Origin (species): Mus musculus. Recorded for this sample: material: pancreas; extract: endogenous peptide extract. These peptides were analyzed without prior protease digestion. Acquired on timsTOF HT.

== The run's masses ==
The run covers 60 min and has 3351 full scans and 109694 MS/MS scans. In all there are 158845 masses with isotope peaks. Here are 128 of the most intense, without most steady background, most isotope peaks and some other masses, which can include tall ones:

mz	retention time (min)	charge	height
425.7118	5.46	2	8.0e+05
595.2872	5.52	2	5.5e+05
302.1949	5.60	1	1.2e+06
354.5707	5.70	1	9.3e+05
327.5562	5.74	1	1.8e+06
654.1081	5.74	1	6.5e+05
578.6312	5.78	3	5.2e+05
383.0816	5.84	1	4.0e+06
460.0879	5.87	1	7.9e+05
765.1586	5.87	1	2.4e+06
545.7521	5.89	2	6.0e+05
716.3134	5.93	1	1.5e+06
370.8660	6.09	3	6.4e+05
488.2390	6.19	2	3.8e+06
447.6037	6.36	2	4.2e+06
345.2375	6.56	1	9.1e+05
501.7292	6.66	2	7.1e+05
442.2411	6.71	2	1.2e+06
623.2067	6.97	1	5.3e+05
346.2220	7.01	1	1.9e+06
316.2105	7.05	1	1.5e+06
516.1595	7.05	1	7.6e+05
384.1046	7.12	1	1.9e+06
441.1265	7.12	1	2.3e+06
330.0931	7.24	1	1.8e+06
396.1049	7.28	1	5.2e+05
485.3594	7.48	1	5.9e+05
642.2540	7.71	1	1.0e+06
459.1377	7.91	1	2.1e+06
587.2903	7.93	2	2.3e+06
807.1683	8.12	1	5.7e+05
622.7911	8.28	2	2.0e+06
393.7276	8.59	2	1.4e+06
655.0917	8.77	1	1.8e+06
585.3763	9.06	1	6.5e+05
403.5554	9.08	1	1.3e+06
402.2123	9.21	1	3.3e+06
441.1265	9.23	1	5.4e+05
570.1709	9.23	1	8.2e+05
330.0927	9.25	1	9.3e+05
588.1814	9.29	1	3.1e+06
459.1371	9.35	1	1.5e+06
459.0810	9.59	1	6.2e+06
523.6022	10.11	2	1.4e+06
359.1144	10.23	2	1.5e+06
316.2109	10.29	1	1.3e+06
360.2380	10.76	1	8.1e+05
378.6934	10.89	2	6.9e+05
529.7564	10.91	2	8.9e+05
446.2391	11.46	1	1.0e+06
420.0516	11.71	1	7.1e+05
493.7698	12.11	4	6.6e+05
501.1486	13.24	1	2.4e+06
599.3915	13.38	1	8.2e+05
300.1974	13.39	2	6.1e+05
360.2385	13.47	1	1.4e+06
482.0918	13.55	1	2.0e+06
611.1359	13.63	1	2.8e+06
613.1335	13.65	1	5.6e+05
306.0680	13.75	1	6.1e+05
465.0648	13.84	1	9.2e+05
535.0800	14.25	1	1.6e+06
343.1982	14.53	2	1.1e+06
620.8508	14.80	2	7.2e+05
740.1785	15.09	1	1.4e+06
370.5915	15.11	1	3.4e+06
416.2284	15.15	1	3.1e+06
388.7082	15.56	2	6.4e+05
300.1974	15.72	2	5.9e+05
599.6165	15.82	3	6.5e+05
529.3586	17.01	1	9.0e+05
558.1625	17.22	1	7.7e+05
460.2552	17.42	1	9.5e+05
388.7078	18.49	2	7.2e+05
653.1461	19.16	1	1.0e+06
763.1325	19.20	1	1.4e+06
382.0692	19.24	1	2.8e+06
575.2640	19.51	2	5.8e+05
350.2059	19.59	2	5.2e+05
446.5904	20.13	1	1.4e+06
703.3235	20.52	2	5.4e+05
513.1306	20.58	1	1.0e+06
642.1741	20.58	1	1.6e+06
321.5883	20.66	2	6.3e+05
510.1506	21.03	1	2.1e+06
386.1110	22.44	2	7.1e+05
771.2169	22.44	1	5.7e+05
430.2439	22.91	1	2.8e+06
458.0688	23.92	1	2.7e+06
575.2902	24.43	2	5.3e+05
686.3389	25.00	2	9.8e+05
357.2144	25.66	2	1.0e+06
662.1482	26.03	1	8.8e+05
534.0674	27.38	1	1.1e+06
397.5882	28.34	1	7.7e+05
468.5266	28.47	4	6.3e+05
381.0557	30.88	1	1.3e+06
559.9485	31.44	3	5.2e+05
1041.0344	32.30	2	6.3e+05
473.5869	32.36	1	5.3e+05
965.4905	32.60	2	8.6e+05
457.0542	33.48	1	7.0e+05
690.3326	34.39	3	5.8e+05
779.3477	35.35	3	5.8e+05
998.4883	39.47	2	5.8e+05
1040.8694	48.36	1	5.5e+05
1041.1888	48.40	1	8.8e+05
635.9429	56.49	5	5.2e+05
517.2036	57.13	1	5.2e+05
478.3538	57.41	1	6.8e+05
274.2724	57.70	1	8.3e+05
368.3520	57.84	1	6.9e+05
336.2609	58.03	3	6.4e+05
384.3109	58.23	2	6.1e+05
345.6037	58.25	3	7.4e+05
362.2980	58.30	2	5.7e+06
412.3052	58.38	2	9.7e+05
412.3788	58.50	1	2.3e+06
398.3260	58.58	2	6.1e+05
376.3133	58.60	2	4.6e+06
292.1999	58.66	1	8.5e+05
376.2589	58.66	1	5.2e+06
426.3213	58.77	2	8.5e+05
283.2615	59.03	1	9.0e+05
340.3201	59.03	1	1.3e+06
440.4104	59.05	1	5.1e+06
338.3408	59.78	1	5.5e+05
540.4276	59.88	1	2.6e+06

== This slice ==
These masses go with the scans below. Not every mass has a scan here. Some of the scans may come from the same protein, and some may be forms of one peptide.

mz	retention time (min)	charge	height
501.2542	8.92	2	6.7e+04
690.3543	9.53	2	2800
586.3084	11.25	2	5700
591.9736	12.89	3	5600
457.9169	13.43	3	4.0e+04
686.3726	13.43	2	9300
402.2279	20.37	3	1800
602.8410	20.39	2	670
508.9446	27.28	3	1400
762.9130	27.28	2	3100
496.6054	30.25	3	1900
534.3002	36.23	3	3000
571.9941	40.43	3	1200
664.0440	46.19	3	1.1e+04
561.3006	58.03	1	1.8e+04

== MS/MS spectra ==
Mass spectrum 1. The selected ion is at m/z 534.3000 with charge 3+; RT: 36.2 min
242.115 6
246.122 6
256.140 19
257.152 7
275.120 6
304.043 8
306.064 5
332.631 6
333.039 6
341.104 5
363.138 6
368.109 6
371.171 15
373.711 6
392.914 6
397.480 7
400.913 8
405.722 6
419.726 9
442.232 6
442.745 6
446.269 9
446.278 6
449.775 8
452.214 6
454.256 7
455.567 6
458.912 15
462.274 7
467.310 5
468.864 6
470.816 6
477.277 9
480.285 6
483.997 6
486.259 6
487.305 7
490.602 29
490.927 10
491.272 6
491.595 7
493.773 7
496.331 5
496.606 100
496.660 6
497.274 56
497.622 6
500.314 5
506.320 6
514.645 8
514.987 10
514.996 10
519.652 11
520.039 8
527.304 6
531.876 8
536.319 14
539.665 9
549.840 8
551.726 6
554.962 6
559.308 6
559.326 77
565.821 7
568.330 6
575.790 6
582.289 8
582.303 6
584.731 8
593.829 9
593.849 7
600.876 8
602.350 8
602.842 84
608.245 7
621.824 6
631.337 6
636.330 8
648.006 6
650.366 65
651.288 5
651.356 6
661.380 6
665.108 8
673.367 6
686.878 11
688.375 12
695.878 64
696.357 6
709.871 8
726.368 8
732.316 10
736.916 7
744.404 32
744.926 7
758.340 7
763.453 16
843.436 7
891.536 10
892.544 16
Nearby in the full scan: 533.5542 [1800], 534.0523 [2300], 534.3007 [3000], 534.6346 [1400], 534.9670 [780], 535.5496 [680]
Fragment ions:
y4: 536.32
y5: 650.37
y6: 763.45
y7: 891.54
y7 2+: 446.28
y9 2+: 559.33
y10 2+: 602.84
y11 2+: 695.88
y12 2+: 744.40
y12 3+: 496.61
b7 2+: 419.73
y6-NH3 2+: 373.71
y10-H2O 2+: 593.83
y11-H2O 2+: 686.88
int(PWS): 371.17
int(SPEK): 442.23
Peptide candidates:
  LPWSPEKINTRFL, near certain, 99%

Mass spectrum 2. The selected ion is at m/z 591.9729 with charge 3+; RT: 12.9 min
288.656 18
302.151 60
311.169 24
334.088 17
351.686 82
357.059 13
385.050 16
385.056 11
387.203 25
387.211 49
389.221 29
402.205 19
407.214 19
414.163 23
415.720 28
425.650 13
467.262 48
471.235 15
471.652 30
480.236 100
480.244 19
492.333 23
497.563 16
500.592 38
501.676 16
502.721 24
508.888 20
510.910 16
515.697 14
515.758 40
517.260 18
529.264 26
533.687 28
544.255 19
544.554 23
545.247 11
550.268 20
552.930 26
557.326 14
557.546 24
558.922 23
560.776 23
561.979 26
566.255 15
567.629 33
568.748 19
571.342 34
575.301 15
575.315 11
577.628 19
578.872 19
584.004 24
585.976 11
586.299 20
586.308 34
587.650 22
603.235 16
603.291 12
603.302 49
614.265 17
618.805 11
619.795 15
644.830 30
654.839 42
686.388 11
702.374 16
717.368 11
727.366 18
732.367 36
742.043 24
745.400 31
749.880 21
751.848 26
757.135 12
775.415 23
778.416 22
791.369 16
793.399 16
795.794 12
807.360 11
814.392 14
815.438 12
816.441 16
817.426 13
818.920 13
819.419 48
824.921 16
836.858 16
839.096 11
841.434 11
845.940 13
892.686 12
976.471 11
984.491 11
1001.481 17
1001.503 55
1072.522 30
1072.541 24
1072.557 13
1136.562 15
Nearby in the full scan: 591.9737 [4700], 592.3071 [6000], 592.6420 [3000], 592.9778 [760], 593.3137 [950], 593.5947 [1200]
Fragment ions:
y9: 815.44
y11: 1001.50
y12: 1072.54
y13 2+: 586.31
y14 2+: 654.84
y17 2+: 775.42
y18 2+: 818.92
b6: 603.30
b6 2+: 302.15
b7: 702.37
b7 2+: 351.69
b8 2+: 387.20
b9 2+: 415.72
b10 2+: 480.24
b11 2+: 515.76
b17 2+: 793.40
y8-NH3: 727.37
y11-NH3: 984.49
b10-H2O 2+: 471.24
b18-NH3 2+: 841.43
precursor-H2O 3+: 585.98
precursor-NH3 3+: 586.30
Peptide candidates:
  HSLGAHVAGEAGSRTPGLG, near certain, 99%

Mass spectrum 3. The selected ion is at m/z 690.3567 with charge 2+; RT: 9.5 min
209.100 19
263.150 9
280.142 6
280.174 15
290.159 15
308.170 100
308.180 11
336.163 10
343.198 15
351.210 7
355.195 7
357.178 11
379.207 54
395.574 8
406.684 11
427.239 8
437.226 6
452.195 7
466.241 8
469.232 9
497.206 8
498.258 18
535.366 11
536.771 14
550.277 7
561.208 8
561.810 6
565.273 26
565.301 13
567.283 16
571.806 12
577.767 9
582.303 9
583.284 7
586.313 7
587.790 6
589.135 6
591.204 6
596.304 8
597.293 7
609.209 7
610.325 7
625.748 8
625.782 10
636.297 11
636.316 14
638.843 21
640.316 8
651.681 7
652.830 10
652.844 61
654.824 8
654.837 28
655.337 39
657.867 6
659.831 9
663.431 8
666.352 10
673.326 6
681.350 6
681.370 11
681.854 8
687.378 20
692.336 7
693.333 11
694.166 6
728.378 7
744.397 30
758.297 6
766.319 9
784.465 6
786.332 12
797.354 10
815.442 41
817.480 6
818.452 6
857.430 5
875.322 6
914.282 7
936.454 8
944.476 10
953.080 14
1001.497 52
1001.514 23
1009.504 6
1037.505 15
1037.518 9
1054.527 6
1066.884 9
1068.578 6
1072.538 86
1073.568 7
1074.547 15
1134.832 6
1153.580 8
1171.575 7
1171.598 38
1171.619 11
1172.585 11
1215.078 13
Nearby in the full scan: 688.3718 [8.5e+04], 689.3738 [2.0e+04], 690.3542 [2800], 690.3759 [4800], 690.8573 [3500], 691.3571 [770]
Relative to scan 2, this peptide measures about 394.20 Da lighter. Recurring here: scan 2's y9, y11, y12, y13 2+ and y14 2+. Shifted by that mass, divided by the ion's charge: that scan's b6 to 209.10 (b2 here), b7 to 308.17 (b3 here), b17 2+ to 596.30 (b13 2+ here).
Fragment ions:
y4: 343.20
y7: 687.38
y8: 744.40
y9: 815.44
y10: 944.48
y11: 1001.50
y12: 1072.54
y12 2+: 536.77
y13: 1171.60
y13 2+: 586.31
y14 2+: 654.84
b2: 209.10
b3: 308.17
b4: 379.21
b6: 565.27
b7: 636.32
b8: 693.33
b10: 936.45
b11: 1037.52
b13 2+: 596.30
b14 2+: 652.84
y12-H2O: 1054.53
y13-H2O: 1153.58
b3-H2O: 290.16
b13-NH3 2+: 587.79
a3: 280.17
precursor-H2O 2+: 681.35
precursor-NH3 2+: 681.85
int(VAGE): 357.18
y14 2+ 13C: 655.34
Peptide candidates:
  AHVAGEAGSRTPGLG, near certain, 99%

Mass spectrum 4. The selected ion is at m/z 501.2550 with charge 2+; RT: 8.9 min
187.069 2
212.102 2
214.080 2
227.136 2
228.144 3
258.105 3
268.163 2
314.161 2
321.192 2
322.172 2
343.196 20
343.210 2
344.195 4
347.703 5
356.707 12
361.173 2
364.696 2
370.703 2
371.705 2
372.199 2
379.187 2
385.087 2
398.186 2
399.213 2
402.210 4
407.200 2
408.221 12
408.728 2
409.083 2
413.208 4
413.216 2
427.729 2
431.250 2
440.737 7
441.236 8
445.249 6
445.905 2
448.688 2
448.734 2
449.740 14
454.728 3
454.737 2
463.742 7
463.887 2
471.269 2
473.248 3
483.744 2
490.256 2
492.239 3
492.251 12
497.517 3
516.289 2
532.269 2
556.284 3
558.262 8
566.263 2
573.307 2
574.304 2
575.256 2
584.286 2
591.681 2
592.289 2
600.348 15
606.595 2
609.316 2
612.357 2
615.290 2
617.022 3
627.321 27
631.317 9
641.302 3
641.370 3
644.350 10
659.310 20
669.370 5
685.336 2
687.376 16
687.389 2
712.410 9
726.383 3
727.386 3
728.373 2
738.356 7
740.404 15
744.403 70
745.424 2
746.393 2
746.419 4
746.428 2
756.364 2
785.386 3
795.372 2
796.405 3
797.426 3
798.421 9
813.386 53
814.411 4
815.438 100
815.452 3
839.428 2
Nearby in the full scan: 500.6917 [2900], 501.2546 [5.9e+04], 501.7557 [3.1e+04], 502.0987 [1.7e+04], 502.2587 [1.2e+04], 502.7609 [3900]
Against scan 3, this peptide measures about 378.20 Da lighter. Shared peaks include that scan's y4, y7, y8 and y9. Shifted by that mass, divided by the ion's charge: scan 3's b6 to 187.07 (b2 here), b7 to 258.11 (b3 here), b10 to 558.26 (b6 here), b11 to 659.31 (b7 here), b13 2+ to 407.20 (b9 2+ here).
Fragment ions:
y4: 343.20
y6: 600.35
y7: 687.38
y7 2+: 344.20
y8: 744.40
y9: 815.44
y9 2+: 408.22
b2: 187.07
b3: 258.11
b6: 558.26
b7: 659.31
b8: 756.36
b9: 813.39
b9 2+: 407.20
b10 2+: 463.74
y7-H2O: 669.37
y8-H2O: 726.38
y8-NH3: 727.39
y9-H2O: 797.43
y9-NH3: 798.42
y9-H2O 2+: 399.21
b7-H2O: 641.30
b8-H2O: 738.36
b9-H2O: 795.37
b9-H2O 2+: 398.19
b10-H2O 2+: 454.74
a7: 631.32
a8: 728.37
a9: 785.39
precursor-H2O 2+: 492.25
int(PGL): 268.16
int(AGSR): 372.20
int(GSRT): 402.21
Peptide candidates:
  GEAGSRTPGLG, near certain, 99%

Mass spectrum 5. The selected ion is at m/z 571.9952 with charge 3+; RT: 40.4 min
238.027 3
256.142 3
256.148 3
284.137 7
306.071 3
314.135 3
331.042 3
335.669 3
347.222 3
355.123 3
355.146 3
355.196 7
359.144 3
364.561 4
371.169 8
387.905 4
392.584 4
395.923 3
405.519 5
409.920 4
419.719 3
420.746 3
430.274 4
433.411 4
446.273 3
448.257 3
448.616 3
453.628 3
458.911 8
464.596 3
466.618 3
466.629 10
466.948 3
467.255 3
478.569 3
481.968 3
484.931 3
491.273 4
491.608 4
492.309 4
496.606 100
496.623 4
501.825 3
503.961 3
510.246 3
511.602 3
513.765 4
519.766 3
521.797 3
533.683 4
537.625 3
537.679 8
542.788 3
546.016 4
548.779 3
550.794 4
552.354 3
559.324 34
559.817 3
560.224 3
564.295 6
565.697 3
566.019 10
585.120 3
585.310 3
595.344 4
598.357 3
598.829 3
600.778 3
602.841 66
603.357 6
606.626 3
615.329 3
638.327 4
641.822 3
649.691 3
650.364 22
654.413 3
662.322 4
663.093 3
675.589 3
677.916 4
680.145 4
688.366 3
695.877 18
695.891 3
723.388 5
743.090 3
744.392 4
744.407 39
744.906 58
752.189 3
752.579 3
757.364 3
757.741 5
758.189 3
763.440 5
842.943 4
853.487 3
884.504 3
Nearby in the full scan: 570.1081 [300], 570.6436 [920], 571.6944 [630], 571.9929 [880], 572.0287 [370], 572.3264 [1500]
Against scan 1, the neutral mass is about 113.09 Da heavier. The peaks in common include scan 1's y5, y6, y7 2+, y9 2+, y10 2+, y11 2+, y12 2+ and y12 3+.
Fragment ions:
y5: 650.36
y6: 763.44
y7 2+: 446.27
y9 2+: 559.32
y10 2+: 602.84
y11 2+: 695.88
y12 2+: 744.41
y12 3+: 496.61
int(SPE): 314.14
int(PEK): 355.20
y12 2+ 13C: 744.91
Peptide candidates:
  LLPWSPEKINTRFL, near certain, 99%

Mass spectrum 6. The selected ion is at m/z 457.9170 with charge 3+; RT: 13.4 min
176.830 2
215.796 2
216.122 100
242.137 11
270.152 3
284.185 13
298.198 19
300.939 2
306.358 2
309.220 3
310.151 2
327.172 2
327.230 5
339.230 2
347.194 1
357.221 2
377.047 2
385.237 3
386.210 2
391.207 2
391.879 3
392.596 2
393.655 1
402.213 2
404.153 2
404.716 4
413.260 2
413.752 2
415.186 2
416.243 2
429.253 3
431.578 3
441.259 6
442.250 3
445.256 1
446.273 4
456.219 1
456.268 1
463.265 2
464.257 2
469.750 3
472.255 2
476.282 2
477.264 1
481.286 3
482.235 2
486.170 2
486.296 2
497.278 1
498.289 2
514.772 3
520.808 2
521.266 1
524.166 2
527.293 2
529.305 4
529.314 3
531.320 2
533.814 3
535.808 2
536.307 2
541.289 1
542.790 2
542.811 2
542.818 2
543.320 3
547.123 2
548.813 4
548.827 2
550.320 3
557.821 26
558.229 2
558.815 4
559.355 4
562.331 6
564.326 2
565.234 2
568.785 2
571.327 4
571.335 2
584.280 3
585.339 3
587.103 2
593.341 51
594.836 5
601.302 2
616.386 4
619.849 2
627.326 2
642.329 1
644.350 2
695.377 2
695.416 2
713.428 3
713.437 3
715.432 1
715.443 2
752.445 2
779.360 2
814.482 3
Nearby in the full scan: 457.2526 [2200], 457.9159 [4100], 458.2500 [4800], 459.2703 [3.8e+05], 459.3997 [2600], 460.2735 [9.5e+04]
Relative to scan 4, this peptide measures about 370.23 Da heavier. Shifted by that mass, divided by the ion's charge: that scan's y4 to 713.43 (y7 here), y7 2+ to 529.31 (y10 2+ here), y9 2+ to 593.34 (y12 2+ here).
Fragment ions:
y4: 446.27
y5: 559.36
y6: 616.39
y7: 713.43
y7 2+: 357.22
y8: 814.48
y10 2+: 529.31
y11 2+: 557.82
y12 2+: 593.34
y4-NH3: 429.25
y7-H2O: 695.42
y11-H2O 2+: 548.81
int(GSRT): 402.21
int(PGLGR): 481.29
Peptide candidates:
  GEAGSRTPGLGRIT, near certain, 99%

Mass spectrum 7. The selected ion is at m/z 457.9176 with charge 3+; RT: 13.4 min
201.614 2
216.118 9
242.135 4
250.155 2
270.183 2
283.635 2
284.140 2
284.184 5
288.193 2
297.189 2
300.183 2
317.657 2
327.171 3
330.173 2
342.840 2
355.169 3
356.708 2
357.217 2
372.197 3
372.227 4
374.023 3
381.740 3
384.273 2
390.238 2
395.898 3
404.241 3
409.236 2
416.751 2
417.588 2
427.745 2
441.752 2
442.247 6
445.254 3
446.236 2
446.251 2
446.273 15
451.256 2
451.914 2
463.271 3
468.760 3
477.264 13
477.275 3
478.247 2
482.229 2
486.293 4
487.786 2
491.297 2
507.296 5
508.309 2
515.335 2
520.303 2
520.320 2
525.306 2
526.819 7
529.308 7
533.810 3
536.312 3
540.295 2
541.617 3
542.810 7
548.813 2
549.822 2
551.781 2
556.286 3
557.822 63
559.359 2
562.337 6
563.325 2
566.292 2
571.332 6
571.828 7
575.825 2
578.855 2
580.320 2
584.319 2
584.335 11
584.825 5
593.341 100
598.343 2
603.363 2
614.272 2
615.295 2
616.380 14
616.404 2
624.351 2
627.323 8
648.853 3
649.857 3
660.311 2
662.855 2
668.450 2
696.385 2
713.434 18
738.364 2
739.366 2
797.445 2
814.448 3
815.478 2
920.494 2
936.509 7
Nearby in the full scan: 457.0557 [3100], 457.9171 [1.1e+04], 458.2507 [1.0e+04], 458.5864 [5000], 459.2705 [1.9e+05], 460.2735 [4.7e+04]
Same precursor as scan 6 and at about the same time. Shared peaks include that scan's y4, y5, y6, y7, y7 2+, y10 2+, y11 2+ and y12 2+.
Fragment ions:
y4: 446.27
y5: 559.36
y6: 616.38
y7: 713.43
y7 2+: 357.22
y10 2+: 529.31
y11 2+: 557.82
y12 2+: 593.34
y12 3+: 395.90
y3-NH3: 372.23
y6-NH3 2+: 300.18
y10-H2O 2+: 520.30
y11-H2O 2+: 548.81
y12-H2O 2+: 584.34
y12-NH3 2+: 584.83
y13-H2O 2+: 648.85
precursor-H2O 3+: 451.91
int(AGSR): 372.20
Peptide candidates:
  GEAGSRTPGLGRIT, near certain, 99%

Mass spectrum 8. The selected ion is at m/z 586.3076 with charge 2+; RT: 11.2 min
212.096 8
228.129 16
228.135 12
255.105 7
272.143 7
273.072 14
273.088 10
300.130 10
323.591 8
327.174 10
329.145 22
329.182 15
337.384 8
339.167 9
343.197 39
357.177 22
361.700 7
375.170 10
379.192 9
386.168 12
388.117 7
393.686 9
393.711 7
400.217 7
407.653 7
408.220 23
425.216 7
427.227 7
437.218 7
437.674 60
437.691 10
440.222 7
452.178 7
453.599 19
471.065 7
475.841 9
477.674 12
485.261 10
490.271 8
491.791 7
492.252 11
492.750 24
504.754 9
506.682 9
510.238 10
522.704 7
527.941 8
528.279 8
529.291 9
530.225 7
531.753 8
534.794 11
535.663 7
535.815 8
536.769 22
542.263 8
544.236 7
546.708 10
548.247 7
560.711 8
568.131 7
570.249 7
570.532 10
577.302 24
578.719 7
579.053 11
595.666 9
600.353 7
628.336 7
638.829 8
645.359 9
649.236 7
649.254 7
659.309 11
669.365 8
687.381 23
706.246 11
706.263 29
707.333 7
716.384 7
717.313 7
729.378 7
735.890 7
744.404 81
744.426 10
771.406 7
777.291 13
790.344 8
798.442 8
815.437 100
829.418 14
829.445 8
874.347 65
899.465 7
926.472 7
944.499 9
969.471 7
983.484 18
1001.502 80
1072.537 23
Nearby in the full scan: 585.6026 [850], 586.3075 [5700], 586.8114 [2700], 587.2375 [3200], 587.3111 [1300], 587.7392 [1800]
Relative to scan 4, the neutral mass is about 170.11 Da heavier. Recurring here: that scan's y4, y6, y7, y8, y9 and y9 2+. Shifted by that mass, divided by the ion's charge: that scan's b2 to 357.18 (b4 here), b7 to 829.42 (b9 here), b8 to 926.47 (b10 here), b9 to 983.48 (b11 here), b9 2+ to 492.25 (b11 2+ here).
Fragment ions:
y4: 343.20
y6: 600.35
y7: 687.38
y8: 744.40
y9: 815.44
y9 2+: 408.22
y11: 1001.50
y12: 1072.54
y12 2+: 536.77
b3: 228.14
b4: 357.18
b9: 829.42
b10: 926.47
b11: 983.48
b11 2+: 492.25
y7-H2O: 669.37
y11-NH3 2+: 492.75
b4-H2O: 339.17
a4: 329.18
precursor-H2O 2+: 577.30
int(AGEA): 329.15
Peptide candidates:
  VAGEAGSRTPGLG, near certain, 99%

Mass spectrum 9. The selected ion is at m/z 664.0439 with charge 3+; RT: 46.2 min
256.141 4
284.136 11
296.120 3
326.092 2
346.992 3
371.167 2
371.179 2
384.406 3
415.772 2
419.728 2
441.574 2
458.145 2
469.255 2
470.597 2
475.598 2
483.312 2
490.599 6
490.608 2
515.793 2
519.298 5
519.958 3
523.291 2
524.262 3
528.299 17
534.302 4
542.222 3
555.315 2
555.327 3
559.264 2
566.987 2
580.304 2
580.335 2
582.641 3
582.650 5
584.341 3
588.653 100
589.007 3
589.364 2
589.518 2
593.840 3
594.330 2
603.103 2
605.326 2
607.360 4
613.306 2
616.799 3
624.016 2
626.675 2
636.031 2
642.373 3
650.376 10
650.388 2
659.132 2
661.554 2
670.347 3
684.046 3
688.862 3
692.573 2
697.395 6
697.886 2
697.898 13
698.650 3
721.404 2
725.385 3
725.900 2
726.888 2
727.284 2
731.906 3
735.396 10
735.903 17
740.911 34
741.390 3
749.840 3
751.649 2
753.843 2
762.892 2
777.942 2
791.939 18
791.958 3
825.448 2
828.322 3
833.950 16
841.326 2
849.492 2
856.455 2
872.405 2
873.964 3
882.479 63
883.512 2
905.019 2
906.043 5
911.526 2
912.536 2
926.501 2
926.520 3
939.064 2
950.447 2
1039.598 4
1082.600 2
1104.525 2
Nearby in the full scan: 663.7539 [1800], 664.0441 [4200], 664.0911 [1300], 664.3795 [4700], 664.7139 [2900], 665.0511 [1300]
Compared with scan 5, the neutral mass is about 276.15 Da heavier. Shifted by that mass, divided by the ion's charge: scan 5's y5 to 926.50 (y7 here), y6 to 1039.60 (y8 here), y7 2+ to 584.34 (y9 2+ here), y9 2+ to 697.40 (y11 2+ here), y10 2+ to 740.91 (y12 2+ here).
Fragment ions:
y4: 555.32
y7: 926.50
y8: 1039.60
y9 2+: 584.34
y11 2+: 697.40
y12 2+: 740.91
y13 2+: 833.95
y14 2+: 882.48
y14 3+: 588.65
b13 2+: 791.94
b15 2+: 905.02
y12-H2O 2+: 731.91
y13-NH3 2+: 825.45
y14-NH3 2+: 873.96
Peptide candidates:
  LLPWSPEKINTRFLLY, near certain, 99%

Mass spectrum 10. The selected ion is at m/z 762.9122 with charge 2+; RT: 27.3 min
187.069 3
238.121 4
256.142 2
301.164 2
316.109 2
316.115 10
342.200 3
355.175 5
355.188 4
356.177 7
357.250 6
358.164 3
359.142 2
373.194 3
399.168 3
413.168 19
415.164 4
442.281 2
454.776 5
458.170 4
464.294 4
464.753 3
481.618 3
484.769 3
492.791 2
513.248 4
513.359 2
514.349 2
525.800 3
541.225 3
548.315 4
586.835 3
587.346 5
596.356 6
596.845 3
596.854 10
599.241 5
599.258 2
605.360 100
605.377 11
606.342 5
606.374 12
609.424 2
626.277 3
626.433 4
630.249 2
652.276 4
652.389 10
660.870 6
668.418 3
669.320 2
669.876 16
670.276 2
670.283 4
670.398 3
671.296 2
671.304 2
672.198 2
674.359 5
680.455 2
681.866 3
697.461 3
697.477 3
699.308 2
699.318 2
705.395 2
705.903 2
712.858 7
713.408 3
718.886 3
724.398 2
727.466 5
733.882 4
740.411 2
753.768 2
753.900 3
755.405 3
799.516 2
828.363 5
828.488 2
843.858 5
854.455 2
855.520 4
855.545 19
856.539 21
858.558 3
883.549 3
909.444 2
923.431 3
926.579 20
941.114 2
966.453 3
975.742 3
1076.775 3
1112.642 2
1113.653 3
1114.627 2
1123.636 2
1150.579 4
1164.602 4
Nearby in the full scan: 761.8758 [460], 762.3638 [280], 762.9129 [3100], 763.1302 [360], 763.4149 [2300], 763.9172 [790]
Fragment ions:
y3: 357.25
y4: 513.36
y5: 626.43
y6: 697.48
y8: 855.55
y9: 926.58
y10: 1112.64
y11 2+: 605.36
y12 2+: 669.88
y13 2+: 705.40
b2: 187.07
b3: 316.12
b4: 413.17
b5: 599.24
b6: 670.28
b8: 828.36
y6-NH3: 680.46
y10-NH3 2+: 548.32
y11-H2O 2+: 596.36
y11-NH3 2+: 596.85
y12-H2O 2+: 660.87
b6-H2O: 652.28
b11-H2O: 1150.58
precursor-H2O 2+: 753.90
int(PWA): 355.18
int(TAIR): 442.28
int(PWAGT): 513.25
y13 2+ 13C: 705.90
Peptide candidates:
  DAEPWAGTAIRPLK, near certain, 99%

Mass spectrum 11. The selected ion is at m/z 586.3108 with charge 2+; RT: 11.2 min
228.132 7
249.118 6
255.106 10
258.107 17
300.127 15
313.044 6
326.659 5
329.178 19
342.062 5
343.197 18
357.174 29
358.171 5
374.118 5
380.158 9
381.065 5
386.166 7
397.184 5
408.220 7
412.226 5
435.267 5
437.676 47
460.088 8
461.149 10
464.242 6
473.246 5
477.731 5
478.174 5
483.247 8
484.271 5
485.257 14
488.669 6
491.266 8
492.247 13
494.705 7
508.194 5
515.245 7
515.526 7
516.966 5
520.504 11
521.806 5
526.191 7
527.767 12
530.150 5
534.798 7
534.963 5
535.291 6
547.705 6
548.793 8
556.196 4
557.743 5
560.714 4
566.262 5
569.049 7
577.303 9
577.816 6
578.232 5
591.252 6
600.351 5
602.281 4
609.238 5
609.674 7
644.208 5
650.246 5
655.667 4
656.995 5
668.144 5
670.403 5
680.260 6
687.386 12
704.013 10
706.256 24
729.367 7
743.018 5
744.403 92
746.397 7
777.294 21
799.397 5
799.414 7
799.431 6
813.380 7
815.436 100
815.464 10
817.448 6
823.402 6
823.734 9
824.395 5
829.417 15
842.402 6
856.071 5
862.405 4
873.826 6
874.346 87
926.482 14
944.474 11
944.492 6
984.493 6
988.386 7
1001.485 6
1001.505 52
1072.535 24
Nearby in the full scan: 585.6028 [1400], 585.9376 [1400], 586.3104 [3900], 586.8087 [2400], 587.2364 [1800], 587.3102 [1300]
Same precursor as scan 8 and at about the same time. Shared peaks include scan 8's y4, y6, y7, y8, y9, y9 2+, y11 and y12.
Fragment ions:
y4: 343.20
y6: 600.35
y7: 687.39
y8: 744.40
y9: 815.44
y9 2+: 408.22
y10: 944.47
y11: 1001.51
y12: 1072.54
b3: 228.13
b4: 357.17
b9: 829.42
b10: 926.48
b11 2+: 492.25
b12 2+: 548.79
y11-NH3: 984.49
y12-H2O 2+: 527.77
b11-H2O 2+: 483.25
precursor-H2O 2+: 577.30
int(AGE): 258.11
Peptide candidates:
  VAGEAGSRTPGLG, near certain, 99%

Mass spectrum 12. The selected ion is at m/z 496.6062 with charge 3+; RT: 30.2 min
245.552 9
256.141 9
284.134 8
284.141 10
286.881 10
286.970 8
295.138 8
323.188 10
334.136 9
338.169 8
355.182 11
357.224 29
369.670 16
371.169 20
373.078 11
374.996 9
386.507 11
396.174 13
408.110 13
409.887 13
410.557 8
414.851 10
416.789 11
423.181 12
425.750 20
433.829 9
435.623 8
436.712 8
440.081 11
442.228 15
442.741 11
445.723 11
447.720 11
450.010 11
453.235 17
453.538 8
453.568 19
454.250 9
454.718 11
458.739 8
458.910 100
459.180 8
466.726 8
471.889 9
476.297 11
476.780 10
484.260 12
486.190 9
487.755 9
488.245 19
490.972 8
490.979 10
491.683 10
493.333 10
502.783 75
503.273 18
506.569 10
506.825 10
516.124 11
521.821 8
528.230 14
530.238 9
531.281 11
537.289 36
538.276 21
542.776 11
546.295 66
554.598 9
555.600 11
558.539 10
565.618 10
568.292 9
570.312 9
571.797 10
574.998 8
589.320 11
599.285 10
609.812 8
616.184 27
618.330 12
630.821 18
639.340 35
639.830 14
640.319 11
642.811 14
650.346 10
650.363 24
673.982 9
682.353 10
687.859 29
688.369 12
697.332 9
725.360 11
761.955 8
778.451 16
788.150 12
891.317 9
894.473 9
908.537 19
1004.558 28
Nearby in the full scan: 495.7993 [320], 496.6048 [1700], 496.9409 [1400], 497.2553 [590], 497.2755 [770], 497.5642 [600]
Against scan 1, the neutral mass is about 113.08 Da lighter. Shifted by that mass, divided by the ion's charge: that scan's y6 to 650.36 (y5 here), y7 to 778.45 (y6 here), y9 2+ to 502.78 (y8 2+ here), y10 2+ to 546.30 (y9 2+ here), y11 2+ to 639.34 (y10 2+ here).
Fragment ions:
y5: 650.36
y6: 778.45
y7 2+: 454.25
y8: 1004.56
y8 2+: 502.78
y9 2+: 546.30
y10 2+: 639.34
y11 2+: 687.86
y11 3+: 458.91
b4: 484.26
y9-H2O 2+: 537.29
y10-NH3 2+: 630.82
int(PWS): 371.17
int(SPEK): 442.23
int(PWSPEK): 725.36
Peptide candidates:
  LPWSPEKINTRF, near certain, 99%

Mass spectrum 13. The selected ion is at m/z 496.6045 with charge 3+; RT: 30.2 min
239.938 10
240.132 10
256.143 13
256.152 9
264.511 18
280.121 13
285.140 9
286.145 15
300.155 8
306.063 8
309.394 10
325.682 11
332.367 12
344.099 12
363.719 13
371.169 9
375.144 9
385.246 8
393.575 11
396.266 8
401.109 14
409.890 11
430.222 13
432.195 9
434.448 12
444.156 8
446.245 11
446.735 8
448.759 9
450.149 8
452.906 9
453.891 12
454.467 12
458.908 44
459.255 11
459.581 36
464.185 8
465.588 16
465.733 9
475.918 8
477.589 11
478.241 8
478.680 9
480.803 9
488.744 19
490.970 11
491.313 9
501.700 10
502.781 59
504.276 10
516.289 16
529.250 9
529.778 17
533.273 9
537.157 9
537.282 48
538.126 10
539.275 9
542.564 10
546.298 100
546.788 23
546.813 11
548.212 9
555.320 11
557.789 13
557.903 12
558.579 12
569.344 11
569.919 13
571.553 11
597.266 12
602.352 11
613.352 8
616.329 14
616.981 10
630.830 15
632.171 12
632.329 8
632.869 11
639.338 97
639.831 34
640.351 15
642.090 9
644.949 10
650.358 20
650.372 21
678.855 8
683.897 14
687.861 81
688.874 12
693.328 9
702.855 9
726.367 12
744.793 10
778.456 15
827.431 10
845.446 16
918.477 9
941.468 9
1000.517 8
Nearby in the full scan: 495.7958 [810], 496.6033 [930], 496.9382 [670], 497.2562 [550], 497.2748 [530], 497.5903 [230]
The same precursor as scan 12 and at about the same time. Shared peaks include that scan's y5, y6, y8 2+, y9 2+, y10 2+, y11 2+ and y11 3+.
Fragment ions:
y4: 537.28
y5: 650.36
y5 2+: 325.68
y6: 778.46
y8 2+: 502.78
y9 2+: 546.30
y10 2+: 639.34
y11 2+: 687.86
y11 3+: 458.91
y10-NH3 2+: 630.83
y11-H2O 2+: 678.86
int(PWS): 371.17
int(PWSPE): 597.27
Peptide candidates:
  LPWSPEKINTRF, near certain, 99%

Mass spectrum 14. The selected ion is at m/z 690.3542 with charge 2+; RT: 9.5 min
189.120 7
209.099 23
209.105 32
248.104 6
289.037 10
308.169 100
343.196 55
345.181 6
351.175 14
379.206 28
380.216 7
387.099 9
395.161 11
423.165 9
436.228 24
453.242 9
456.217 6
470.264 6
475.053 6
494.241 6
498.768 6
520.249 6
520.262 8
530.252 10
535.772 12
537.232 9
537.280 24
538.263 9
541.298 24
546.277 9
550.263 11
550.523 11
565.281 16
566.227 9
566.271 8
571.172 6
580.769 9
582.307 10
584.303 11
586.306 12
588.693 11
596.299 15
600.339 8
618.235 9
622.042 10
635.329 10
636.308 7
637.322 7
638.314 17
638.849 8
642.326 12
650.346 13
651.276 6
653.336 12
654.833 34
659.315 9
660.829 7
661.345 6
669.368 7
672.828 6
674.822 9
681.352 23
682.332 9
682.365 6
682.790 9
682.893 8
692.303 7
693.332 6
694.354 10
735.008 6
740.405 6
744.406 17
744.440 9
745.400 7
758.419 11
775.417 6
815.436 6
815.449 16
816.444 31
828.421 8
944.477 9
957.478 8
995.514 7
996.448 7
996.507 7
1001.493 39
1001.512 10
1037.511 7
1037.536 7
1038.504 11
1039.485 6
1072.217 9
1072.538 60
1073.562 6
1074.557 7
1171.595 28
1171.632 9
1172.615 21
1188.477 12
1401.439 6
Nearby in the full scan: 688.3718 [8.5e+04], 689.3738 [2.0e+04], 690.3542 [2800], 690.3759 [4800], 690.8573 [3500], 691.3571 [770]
Same precursor as scan 3 and at about the same time. The peaks in common include scan 3's y8, y9, y10, y11, y12, y13, y13 2+ and y14 2+.
Fragment ions:
y2: 189.12
y4: 343.20
y6: 600.34
y8: 744.41
y9: 815.44
y10: 944.48
y11: 1001.49
y12: 1072.54
y13: 1171.60
y13 2+: 586.31
y14 2+: 654.83
b2: 209.11
b3: 308.17
b4: 379.21
b5: 436.23
b6: 565.28
b7: 636.31
b8: 693.33
b11: 1037.51
b13 2+: 596.30
y7-H2O: 669.37
a6: 537.28
precursor-H2O 2+: 681.35
Peptide candidates:
  AHVAGEAGSRTPGLG, near certain, 99%

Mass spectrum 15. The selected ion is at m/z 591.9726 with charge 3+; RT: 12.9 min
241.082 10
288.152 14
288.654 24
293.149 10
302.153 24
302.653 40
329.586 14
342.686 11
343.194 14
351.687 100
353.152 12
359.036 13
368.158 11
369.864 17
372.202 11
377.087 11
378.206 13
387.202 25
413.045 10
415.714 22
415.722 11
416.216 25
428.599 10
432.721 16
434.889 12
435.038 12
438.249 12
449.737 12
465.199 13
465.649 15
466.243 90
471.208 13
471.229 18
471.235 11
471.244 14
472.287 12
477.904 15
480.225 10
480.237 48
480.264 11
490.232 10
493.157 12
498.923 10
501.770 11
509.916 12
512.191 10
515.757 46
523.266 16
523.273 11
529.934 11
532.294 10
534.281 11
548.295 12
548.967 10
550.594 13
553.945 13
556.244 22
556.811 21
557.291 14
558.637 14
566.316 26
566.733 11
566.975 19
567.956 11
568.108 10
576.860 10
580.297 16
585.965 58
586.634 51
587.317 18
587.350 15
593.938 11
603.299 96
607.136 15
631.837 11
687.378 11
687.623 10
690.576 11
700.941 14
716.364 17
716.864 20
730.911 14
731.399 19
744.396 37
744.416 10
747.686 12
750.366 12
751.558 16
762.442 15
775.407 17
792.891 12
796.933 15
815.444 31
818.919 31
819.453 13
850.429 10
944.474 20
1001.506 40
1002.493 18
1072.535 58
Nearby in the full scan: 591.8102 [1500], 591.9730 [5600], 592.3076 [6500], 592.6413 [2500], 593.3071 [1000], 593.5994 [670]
Same precursor as scan 2 and at about the same time. The peaks in common include scan 2's b9 2+, b10 2+, b11 2+, y9, y11, y12, y17 2+ and y18 2+.
Fragment ions:
y4: 343.19
y7: 687.38
y8: 744.40
y9: 815.44
y10: 944.47
y11: 1001.51
y12: 1072.54
y17 2+: 775.41
y18 2+: 818.92
b5: 466.24
b6: 603.30
b6 2+: 302.15
b7 2+: 351.69
b8 2+: 387.20
b9 2+: 415.71
b10 2+: 480.24
b11 2+: 515.76
b15 2+: 716.36
b6-H2O 2+: 293.15
b7-H2O 2+: 342.69
b8-H2O 2+: 378.21
b10-H2O 2+: 471.24
precursor-H2O 3+: 585.97
b15 2+ 13C: 716.86
Peptide candidates:
  HSLGAHVAGEAGSRTPGLG, near certain, 99%

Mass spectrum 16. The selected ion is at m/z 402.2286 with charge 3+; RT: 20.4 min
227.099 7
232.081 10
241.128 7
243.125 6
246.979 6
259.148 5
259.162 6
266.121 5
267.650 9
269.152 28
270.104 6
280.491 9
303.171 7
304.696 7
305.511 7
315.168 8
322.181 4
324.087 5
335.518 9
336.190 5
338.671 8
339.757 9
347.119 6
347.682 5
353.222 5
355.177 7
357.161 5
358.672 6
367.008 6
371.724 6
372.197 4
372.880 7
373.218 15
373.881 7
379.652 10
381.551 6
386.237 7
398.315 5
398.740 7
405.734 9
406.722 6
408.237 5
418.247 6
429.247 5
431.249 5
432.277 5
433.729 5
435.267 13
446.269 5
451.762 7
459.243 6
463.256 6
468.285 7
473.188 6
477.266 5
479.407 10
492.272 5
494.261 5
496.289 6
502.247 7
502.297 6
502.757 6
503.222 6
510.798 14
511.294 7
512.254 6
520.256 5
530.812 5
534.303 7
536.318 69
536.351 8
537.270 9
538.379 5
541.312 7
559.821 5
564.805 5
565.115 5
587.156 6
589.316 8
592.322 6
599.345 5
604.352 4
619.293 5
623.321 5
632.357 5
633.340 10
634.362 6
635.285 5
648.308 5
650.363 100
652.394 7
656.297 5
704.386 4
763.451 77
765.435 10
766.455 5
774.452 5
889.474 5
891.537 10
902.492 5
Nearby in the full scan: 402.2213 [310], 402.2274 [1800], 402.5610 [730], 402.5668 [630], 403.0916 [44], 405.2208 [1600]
Relative to scan 1, this peptide measures about 396.21 Da lighter. Shared peaks include that scan's y4, y5, y6, y7 and y7 2+.
Fragment ions:
y3: 435.27
y4: 536.32
y5: 650.36
y6: 763.45
y7: 891.54
y7 2+: 446.27
y8 2+: 510.80
y3-NH3: 418.25
y5-H2O: 632.36
y5-NH3: 633.34
y6-H2O 2+: 373.22
b5-H2O 2+: 269.15
int(NTR): 372.20
Peptide candidates:
  SPEKINTRFL, near certain, 99%

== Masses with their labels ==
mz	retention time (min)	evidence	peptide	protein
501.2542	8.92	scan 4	GEAGSRTPGLG	Pnliprp1
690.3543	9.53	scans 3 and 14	AHVAGEAGSRTPGLG	Pnliprp1
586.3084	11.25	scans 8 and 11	VAGEAGSRTPGLG	Pnliprp1
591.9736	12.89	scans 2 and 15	HSLGAHVAGEAGSRTPGLG	Pnliprp1
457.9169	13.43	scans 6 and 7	GEAGSRTPGLGRIT	Pnliprp1
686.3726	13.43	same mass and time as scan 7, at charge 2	GEAGSRTPGLGRIT	Pnliprp1
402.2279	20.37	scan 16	SPEKINTRFL	Pnliprp1
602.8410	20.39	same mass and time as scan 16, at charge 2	SPEKINTRFL	Pnliprp1
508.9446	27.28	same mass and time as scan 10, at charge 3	DAEPWAGTAIRPLK	Pnliprp1
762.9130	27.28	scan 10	DAEPWAGTAIRPLK	Pnliprp1
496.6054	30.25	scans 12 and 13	LPWSPEKINTRF	Pnliprp1
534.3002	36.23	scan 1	LPWSPEKINTRFL	Pnliprp1
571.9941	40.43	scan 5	LLPWSPEKINTRFL	Pnliprp1
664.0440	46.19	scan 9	LLPWSPEKINTRFLLY	Pnliprp1
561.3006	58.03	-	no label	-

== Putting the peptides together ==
- Scans 1, 2, 3, 4, 5, 6, 7, 8, 9, 10, 11, 12, 13, 14, 15 and 16: 11 peptides of Inactive pancreatic lipase-related protein 1 (Pnliprp1, Q5BKQ4). These scans cover residues 30-59 and 170-191 of its 473 residues.